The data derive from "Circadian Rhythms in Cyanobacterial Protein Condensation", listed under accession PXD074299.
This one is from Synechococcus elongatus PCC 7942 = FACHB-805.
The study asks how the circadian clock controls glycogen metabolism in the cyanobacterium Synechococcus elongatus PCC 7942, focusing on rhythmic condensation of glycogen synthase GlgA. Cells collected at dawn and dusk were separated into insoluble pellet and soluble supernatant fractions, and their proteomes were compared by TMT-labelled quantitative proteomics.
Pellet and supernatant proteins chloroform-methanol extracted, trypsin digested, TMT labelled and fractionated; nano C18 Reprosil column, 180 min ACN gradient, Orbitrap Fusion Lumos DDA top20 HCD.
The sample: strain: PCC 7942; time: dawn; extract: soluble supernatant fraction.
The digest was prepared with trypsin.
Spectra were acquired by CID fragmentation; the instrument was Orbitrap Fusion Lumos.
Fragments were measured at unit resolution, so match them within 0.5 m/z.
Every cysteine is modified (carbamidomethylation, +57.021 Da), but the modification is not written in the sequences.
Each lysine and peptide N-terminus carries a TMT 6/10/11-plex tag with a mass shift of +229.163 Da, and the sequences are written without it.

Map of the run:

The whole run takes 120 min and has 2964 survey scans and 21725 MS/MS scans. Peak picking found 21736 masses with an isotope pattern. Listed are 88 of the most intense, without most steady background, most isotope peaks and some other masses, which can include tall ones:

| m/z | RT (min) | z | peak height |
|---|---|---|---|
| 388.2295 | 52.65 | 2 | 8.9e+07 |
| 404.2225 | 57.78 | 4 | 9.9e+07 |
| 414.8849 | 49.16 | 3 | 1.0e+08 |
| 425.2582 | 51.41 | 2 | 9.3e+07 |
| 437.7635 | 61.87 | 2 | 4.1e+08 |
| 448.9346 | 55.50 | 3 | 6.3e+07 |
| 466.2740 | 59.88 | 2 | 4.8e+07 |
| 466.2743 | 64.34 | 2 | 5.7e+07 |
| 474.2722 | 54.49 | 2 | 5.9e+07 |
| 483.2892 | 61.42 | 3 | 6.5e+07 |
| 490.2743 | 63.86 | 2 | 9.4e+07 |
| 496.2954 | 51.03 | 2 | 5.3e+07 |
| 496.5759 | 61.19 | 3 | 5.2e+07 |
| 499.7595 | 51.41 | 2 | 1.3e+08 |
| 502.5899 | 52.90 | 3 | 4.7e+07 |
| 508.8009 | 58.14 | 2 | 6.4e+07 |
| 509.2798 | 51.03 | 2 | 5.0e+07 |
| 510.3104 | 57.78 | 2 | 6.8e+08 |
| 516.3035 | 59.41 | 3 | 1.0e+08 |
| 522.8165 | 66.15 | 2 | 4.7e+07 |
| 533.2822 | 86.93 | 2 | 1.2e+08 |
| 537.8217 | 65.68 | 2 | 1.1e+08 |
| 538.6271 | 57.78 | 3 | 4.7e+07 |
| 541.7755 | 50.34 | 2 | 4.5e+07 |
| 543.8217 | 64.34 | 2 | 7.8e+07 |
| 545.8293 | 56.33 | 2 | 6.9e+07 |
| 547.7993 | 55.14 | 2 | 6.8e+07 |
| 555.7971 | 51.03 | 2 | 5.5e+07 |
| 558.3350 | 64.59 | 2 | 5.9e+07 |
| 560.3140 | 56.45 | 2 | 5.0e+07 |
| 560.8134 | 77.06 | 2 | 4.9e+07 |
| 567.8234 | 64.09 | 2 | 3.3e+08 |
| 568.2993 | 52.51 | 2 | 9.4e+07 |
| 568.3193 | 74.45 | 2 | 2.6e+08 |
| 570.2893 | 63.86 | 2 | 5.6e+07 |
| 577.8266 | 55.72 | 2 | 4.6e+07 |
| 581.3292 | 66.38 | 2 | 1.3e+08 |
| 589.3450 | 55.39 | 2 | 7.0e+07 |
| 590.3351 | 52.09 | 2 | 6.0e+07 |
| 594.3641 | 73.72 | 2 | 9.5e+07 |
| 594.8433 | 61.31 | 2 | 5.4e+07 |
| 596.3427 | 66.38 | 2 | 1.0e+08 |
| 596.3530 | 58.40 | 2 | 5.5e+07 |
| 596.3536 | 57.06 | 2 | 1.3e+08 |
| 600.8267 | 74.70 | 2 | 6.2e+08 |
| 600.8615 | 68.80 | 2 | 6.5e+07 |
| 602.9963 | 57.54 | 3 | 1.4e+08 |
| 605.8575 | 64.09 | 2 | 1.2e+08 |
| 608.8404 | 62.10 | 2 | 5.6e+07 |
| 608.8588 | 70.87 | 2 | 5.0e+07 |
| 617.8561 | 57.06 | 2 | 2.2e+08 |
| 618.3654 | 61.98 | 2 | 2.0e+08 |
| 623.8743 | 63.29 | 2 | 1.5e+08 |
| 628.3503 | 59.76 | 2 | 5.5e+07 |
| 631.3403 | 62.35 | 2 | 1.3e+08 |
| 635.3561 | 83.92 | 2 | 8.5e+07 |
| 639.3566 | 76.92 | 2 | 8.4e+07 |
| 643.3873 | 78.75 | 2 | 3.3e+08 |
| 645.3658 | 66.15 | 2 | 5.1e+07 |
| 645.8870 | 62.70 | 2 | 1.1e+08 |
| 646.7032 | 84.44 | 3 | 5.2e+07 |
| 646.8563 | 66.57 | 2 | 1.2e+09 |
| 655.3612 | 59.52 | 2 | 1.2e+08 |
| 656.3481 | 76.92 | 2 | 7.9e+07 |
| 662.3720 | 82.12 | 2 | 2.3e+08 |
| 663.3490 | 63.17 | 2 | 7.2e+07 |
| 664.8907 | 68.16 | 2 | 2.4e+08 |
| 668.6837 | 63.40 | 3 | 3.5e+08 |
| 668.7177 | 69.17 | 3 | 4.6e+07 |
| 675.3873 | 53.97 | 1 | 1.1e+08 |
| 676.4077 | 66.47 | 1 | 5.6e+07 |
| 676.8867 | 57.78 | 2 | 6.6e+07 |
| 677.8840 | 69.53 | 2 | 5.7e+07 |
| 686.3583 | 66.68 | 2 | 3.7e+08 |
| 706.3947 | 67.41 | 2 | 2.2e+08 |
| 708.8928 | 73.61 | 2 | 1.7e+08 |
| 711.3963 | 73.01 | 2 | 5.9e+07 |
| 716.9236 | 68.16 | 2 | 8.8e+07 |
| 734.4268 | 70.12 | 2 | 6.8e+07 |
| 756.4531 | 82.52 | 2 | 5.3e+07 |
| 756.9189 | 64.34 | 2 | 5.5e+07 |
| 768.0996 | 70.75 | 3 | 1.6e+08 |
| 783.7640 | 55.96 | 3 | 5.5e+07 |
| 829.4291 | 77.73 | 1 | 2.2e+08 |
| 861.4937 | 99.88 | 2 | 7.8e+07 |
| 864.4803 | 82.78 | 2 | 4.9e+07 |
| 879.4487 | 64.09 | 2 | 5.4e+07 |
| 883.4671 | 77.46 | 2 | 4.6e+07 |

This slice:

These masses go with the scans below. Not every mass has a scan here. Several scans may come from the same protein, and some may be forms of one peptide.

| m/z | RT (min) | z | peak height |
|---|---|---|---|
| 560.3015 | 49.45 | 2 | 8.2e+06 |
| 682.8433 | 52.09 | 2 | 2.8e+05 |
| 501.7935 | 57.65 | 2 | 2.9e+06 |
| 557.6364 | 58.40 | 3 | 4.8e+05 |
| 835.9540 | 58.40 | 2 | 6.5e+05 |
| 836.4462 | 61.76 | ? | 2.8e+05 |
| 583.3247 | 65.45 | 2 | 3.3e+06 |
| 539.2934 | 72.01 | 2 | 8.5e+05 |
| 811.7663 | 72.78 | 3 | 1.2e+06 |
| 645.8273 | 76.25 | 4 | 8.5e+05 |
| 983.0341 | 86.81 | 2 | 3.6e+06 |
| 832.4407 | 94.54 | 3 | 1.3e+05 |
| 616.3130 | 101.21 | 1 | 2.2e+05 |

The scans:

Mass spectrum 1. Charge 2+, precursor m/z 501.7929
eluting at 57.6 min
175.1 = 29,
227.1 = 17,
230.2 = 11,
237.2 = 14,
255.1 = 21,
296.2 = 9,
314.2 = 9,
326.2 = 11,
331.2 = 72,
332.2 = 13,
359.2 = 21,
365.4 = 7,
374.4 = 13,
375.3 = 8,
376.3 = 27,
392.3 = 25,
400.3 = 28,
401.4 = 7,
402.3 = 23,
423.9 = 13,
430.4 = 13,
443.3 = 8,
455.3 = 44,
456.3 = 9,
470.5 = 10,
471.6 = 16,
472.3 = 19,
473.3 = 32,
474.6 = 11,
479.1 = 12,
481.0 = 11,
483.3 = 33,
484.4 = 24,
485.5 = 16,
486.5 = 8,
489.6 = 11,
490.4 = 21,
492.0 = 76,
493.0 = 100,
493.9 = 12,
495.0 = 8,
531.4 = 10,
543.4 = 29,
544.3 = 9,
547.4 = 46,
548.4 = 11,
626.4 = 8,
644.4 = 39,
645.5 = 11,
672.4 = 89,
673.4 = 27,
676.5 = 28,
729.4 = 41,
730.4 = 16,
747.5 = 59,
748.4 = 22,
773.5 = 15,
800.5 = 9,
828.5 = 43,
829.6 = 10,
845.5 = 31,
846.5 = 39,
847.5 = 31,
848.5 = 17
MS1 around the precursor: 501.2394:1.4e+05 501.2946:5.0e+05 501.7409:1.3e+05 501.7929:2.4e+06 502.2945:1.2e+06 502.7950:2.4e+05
Ranking:
1. ELAEGVR (very high, 99%)
Source protein: Transcriptional regulator (Synpcc7942_1698, Q31MJ1)
Ion assignments:
493.0	parent-H2O^2+
672.4	b4
331.2	y3 or a1
828.5	b6
729.4	b5
644.4	y6
175.1	y1
543.4	b3
673.4	b4 13C
359.2	b1
472.3	b2
730.4	b5 13C
645.5	y6 13C
531.4	y5
829.6	b6 13C
800.5	a6
544.3	b3 13C
443.3	y4-NH3
626.4	y6-H2O

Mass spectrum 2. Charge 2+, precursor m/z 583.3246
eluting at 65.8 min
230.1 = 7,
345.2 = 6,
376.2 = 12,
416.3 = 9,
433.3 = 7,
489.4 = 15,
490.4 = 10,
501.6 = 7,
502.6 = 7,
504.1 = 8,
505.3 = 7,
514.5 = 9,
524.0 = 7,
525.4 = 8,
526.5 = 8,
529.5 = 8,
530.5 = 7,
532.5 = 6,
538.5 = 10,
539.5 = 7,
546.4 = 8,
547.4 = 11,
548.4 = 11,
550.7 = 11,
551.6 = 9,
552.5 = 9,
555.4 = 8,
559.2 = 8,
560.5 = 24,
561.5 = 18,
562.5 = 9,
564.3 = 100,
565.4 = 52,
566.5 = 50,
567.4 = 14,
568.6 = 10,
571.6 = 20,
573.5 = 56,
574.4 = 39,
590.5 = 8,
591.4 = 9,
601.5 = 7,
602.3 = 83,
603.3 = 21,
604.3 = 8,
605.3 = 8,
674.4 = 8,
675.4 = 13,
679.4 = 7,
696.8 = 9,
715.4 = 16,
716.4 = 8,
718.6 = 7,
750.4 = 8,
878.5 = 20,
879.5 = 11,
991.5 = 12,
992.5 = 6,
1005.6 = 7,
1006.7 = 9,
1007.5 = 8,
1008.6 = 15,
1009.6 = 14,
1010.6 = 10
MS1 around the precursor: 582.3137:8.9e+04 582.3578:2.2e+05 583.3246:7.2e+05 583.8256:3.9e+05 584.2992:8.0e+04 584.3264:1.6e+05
Ranking:
1. GEADLYLR (very high, 99%)
Source protein: Ammonium transporter protein Amt1-like (Synpcc7942_0965, Q31PM4)
Ion assignments:
564.3	y4
602.3	b4
603.3	b4 13C
878.5	b6
715.4	b5
991.5	b7
547.4	y4-NH3
879.5	y7
416.3	b2
750.4	y6
716.4	b5 13C
433.3	y3-H2O
679.4	y5
992.5	b7 13C

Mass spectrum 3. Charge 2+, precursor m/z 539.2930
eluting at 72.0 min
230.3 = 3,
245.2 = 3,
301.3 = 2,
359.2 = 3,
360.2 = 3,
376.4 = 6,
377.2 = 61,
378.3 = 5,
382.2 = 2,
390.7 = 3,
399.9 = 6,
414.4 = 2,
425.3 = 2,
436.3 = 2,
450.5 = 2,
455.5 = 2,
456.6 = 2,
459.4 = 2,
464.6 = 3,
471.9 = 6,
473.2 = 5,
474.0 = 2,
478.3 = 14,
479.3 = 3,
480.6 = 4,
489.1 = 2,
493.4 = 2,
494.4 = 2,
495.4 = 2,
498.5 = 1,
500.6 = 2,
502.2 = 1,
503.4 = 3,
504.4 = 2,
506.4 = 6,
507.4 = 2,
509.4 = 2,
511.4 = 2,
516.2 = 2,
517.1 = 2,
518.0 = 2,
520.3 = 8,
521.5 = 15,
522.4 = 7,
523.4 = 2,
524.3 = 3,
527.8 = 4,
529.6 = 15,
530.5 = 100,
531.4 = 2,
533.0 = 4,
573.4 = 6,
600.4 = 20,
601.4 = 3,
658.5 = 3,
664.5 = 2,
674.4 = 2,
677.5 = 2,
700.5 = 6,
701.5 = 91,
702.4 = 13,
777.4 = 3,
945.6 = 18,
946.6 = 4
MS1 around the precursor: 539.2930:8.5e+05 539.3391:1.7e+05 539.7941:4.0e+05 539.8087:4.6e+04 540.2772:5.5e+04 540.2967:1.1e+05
Ranking: unassigned

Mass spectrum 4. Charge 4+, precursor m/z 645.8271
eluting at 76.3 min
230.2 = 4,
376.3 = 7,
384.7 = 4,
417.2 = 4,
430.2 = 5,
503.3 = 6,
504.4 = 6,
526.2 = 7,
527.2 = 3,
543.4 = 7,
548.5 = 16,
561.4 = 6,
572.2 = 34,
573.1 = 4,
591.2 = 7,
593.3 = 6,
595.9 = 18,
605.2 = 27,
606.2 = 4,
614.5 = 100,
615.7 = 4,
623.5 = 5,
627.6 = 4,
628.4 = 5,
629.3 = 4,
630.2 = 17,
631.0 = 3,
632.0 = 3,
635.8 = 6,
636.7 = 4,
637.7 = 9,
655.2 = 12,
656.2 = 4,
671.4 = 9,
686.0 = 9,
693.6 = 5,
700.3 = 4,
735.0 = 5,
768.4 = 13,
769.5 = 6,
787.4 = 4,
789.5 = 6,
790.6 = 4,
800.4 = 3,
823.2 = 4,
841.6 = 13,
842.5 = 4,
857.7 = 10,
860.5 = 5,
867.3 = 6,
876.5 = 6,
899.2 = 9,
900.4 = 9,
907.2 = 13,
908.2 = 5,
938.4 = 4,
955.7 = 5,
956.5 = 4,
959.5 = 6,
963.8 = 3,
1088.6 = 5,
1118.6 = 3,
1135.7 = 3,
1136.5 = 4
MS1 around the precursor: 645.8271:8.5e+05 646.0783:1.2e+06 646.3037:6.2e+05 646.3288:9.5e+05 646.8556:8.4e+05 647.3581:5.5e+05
Ranking:
1. TVLQIDPDHHWAAVLEM[Oxidation]GM[Oxidation]R (very high, 99%)
Source protein: UDP-N-acetylmuramoyl-tripeptide--D-alanyl-D-alanine ligase (murF, Q31M48)
Ion assignments:
572.2	b13^3+
605.2	b14^3+
548.5	b12^3+
841.6	y14^2+
907.2	b14^2+
768.4	y6
655.2	y5
857.7	b13^2+
637.7	y16^3+
671.4	b4
686.0	b16^3+
899.2	y15^2+
526.2	y4
543.4	b3
769.5	y6 13C
430.2	b2
938.4	y8
656.2	y5 13C

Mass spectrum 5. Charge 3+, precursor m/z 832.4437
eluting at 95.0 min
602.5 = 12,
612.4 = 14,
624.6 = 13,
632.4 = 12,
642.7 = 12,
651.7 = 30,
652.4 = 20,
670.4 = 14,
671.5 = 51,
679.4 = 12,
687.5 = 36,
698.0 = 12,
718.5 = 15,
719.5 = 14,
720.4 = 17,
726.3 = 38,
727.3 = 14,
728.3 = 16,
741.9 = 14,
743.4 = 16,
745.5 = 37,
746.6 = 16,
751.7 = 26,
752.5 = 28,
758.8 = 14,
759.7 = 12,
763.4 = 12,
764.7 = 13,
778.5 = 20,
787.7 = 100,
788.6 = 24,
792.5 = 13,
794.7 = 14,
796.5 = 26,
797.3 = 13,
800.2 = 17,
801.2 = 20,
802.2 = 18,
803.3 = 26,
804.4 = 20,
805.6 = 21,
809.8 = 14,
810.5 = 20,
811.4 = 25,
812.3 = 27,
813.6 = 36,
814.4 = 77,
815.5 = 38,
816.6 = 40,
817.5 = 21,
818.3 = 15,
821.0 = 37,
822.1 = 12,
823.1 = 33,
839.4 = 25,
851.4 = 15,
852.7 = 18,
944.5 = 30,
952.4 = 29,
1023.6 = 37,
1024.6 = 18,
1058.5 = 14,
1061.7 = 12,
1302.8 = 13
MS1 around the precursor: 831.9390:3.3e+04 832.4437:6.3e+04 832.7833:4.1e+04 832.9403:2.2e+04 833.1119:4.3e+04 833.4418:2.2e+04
Ranking:
1. CELLAQLSGTGLAILNADNHR (very high, 99%)
Source protein: UDP-N-acetylmuramoyl-tripeptide--D-alanyl-D-alanine ligase (murF, Q31M48)
Ion assignments:
671.5	b11-H2O^2+
816.6	b5
726.3	y6
745.5	b4
1023.6	y9
944.5	b6
952.4	y8
839.4	y7
817.5	b5 13C
1024.6	y9 13C
746.6	b4 13C
612.4	y5
727.3	y6 13C
1302.8	b10
632.4	b3

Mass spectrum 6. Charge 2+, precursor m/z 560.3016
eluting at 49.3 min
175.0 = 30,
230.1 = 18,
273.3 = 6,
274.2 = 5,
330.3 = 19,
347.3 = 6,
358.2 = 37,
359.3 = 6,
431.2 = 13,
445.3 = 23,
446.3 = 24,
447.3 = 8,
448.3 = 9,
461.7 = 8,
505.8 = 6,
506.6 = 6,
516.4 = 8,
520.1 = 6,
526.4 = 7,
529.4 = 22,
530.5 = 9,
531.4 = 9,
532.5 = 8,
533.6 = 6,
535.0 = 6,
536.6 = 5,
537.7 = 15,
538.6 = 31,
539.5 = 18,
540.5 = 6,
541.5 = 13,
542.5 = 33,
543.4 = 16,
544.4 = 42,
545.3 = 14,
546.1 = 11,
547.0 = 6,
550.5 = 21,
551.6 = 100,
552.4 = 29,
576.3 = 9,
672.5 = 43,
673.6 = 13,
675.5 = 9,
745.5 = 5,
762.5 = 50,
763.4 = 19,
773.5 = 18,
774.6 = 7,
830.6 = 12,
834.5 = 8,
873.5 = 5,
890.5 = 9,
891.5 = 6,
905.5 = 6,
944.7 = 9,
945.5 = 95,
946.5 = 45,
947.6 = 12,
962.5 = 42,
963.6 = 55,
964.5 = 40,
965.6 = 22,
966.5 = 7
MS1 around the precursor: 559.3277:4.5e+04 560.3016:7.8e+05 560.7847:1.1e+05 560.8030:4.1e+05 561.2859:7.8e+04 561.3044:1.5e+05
Ranking:
1. QSVQTGDR (very high, 99%)
Source protein: UDP-N-acetylmuramoyl-tripeptide--D-alanyl-D-alanine ligase (murF, Q31M48)
Ion assignments:
551.6	parent-H2O^2+
945.5	b7
762.5	y7
946.5	b7 13C
672.5	b4
544.4	b3
358.2	b1
175.0	y1
445.3	b2
330.3	a1
763.4	y7 13C
773.5	b5
545.3	b3 13C
431.2	y4-NH3
673.6	b4 13C
830.6	b6
675.5	y6
576.3	y5
448.3	y4
516.4	a3
526.4	b3-H2O
774.6	b5 13C
359.3	b1 13C
273.3	y2-NH3
347.3	y3

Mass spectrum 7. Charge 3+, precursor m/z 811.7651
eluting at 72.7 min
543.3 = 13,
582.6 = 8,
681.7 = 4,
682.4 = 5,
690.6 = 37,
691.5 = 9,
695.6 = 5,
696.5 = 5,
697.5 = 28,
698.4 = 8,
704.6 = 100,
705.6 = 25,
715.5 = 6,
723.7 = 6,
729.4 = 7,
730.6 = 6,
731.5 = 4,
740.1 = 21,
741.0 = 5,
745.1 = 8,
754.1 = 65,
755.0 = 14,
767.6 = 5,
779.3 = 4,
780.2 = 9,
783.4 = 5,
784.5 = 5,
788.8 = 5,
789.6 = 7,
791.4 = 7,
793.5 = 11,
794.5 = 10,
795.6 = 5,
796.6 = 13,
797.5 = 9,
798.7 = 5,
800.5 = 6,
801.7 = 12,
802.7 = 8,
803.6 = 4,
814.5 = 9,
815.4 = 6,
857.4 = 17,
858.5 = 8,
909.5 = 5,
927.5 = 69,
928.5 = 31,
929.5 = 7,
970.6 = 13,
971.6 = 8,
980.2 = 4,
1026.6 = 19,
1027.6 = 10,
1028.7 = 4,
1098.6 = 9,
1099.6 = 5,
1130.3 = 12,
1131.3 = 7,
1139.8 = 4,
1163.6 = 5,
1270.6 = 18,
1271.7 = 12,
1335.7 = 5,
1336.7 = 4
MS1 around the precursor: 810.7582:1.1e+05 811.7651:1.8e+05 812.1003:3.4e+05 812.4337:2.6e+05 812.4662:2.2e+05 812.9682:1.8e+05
Ranking:
1. GQGAWQIQGDHVIPLQVSDR (very high, 99%)
Source protein: Ammonium transporter protein Amt1-like (Synpcc7942_0965, Q31PM4)
Ion assignments:
704.6	b11^2+
927.5	y8
754.1	b12^2+
928.5	y8 13C
1026.6	y9
1270.6	b10
857.4	b6
543.3	b4
970.6	b7
1130.3	b19^2+
1271.7	b10 13C
801.7	b13-H2O^2+
1027.6	y9 13C
780.2	y14-H2O^2+
1098.6	b8
814.5	y7
858.5	b6 13C
582.6	y10^2+
971.6	b7 13C
729.4	b5
788.8	y14^2+
909.5	y8-H2O
1335.7	y12
1099.6	b8 13C
1163.6	y10
1336.7	y12 13C

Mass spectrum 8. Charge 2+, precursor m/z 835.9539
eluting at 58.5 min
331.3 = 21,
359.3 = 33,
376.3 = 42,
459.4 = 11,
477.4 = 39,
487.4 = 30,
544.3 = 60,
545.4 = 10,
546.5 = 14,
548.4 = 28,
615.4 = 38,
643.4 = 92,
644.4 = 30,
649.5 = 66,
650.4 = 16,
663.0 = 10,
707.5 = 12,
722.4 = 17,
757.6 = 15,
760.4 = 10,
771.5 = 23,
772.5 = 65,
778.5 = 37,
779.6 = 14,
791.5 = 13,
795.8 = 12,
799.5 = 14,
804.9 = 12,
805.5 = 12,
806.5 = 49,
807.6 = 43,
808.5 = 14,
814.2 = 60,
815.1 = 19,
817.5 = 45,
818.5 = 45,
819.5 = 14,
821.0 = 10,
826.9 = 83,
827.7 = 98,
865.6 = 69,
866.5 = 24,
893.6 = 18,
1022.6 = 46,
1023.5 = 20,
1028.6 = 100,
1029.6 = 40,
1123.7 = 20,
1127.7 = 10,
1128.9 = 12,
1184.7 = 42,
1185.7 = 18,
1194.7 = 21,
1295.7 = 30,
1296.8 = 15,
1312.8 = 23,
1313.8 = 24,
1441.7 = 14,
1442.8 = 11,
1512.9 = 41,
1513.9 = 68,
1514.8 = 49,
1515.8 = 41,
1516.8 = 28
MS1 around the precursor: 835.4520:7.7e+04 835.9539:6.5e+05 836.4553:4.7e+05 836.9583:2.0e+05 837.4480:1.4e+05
Ranking:
1. EQGVYSETATK (very high, 99%)
Source protein: Serine/threonine-protein kinase B (Synpcc7942_1294, Q31NP5)
Ion assignments:
1028.6	y7
643.4	b4
826.9	parent-H2O^2+
865.6	y6
649.5	y4
544.3	b3
806.5	b5
1022.6	b7
376.3	y1
1184.7	y9
1029.6	y7 13C
477.4	y2
615.4	a4
778.5	y5
359.3	b1
1295.7	b10
644.4	b4 13C
487.4	b2
548.4	y3
866.5	y6 13C
1313.8	y10 13C
1312.8	y10
1194.7	b9
331.3	a1
1023.5	b7 13C
1123.7	b8
893.6	b6
1185.7	y9 13C
650.4	y4 13C
1296.8	b10 13C
779.6	y5 13C
459.4	a2 or y2-H2O
1127.7	y8
760.4	y5-H2O
545.4	b3 13C

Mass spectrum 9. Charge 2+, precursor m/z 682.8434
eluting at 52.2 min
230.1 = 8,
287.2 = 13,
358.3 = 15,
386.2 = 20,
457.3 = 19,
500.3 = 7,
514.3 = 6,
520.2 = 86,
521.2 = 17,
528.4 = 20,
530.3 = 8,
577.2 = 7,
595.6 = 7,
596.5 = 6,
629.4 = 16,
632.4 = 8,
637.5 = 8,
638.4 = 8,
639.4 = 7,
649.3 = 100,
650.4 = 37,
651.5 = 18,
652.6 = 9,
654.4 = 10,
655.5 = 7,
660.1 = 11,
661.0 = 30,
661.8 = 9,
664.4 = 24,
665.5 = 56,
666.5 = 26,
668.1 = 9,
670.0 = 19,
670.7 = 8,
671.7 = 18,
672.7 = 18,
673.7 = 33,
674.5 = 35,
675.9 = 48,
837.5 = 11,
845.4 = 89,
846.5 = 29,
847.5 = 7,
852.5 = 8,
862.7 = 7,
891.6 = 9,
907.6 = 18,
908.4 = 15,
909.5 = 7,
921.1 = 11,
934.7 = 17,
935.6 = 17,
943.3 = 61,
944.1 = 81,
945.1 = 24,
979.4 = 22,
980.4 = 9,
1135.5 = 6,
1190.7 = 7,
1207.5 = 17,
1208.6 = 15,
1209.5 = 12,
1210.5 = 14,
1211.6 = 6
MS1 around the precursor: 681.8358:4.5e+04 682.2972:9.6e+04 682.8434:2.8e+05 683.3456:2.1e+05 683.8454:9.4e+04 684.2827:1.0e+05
Ranking:
1. GVAATTDCNAR (very high, 99%)
Source protein: Phosphoribosylformylglycinamidine synthase subunit PurL (purL, Q55041)
Ion assignments:
845.4	b7
520.2	y4
673.7	parent-H2O^2+
846.5	b7 13C
979.4	y9
528.4	b4
386.2	b2
457.3	b3
521.2	y4 13C
629.4	b5
358.3	a2
908.4	y8
287.2	b1
837.5	y7
980.4	y9 13C
1190.7	b10
909.5	y8 13C
500.3	a4

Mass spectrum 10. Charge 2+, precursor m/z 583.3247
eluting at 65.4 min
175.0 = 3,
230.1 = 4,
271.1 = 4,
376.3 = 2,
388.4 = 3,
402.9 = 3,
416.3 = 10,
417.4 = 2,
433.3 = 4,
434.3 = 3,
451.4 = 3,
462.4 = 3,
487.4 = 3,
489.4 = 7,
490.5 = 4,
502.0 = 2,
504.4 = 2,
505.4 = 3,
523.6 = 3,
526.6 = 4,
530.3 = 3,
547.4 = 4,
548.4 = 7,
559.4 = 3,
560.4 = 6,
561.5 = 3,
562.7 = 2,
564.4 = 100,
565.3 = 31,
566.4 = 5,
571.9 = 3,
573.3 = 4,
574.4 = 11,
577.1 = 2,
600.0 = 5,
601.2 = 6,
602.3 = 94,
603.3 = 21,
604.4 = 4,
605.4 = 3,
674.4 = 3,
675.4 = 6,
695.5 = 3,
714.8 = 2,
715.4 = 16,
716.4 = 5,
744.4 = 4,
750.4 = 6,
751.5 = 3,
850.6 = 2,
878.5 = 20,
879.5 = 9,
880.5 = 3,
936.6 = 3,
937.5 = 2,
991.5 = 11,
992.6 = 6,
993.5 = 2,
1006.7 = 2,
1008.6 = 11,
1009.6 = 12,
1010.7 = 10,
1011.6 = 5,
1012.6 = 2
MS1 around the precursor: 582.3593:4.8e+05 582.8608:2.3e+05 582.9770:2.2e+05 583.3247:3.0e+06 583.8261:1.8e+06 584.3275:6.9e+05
The same precursor as scan 2 and at about the same time. Shared peaks include that scan's b2, b4, b5, b6, b7, y4, y6 and y7.
Ranking:
1. GEADLYLR (very high, 99%)
Source protein: Ammonium transporter protein Amt1-like (Synpcc7942_0965, Q31PM4)
Ion assignments:
564.4	y4
602.3	b4
565.3	y4 13C
603.3	b4 13C
878.5	b6
715.4	b5
991.5	b7
574.4	parent-H2O^2+
416.3	b2
879.5	y7
750.4	y6
992.6	b7 13C
716.4	b5 13C
547.4	y4-NH3
433.3	y3-H2O
175.0	y1
487.4	b3
751.5	y6 13C
880.5	y7 13C
451.4	y3
417.4	b2 13C

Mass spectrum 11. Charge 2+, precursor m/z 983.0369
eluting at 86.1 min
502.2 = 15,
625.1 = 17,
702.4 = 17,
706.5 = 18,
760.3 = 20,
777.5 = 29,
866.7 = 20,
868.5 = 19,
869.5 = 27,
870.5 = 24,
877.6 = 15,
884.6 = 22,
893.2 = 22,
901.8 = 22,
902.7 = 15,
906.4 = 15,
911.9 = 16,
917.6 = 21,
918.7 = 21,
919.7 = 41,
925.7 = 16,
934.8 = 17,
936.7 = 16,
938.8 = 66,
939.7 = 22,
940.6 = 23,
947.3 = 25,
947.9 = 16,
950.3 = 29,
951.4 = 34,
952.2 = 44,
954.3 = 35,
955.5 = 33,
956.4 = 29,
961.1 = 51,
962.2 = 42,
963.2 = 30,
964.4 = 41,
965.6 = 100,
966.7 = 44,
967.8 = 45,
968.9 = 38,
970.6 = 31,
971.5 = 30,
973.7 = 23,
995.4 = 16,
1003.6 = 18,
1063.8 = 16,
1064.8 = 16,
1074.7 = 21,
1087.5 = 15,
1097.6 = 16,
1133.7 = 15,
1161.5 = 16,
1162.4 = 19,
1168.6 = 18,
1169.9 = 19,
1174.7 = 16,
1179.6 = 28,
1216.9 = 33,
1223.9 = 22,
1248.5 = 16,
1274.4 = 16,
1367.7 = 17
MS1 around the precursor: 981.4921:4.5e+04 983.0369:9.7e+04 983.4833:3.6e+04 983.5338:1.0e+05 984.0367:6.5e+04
Ranking: unassigned

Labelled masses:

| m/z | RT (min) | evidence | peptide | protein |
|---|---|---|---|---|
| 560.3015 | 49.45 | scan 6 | QSVQTGDR | murF |
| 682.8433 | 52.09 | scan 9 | GVAATTDCNAR | purL |
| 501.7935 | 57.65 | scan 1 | ELAEGVR | Transcriptional regulator (Q31MJ1) |
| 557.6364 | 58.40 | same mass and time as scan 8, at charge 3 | EQGVYSETATK | Serine/threonine-protein kinase B (Q31NP5) |
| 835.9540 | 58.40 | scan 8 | EQGVYSETATK | Serine/threonine-protein kinase B (Q31NP5) |
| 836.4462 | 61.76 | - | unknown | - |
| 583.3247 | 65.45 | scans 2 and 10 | GEADLYLR | Ammonium transporter protein Amt1-like (Q31PM4) |
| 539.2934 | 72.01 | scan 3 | unknown | - |
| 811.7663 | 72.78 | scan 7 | GQGAWQIQGDHVIPLQVSDR | Ammonium transporter protein Amt1-like (Q31PM4) |
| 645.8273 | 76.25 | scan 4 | TVLQIDPDHHWAAVLEM[Oxidation]GM[Oxidation]R | murF |
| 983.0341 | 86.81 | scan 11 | unknown | - |
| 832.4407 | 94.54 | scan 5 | CELLAQLSGTGLAILNADNHR | murF |
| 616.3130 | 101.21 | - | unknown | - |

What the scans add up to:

- Scans 2, 7 and 10: 2 peptides of Ammonium transporter protein Amt1-like (Synpcc7942_0965, Q31PM4). These scans cover residues 169-188 and 237-244 of its 320 residues.
- Scans 4, 5 and 6: 3 peptides of UDP-N-acetylmuramoyl-tripeptide--D-alanyl-D-alanine ligase (murF, Q31M48). These scans cover residues 154-173, 214-234 and 423-430 of its 455 residues.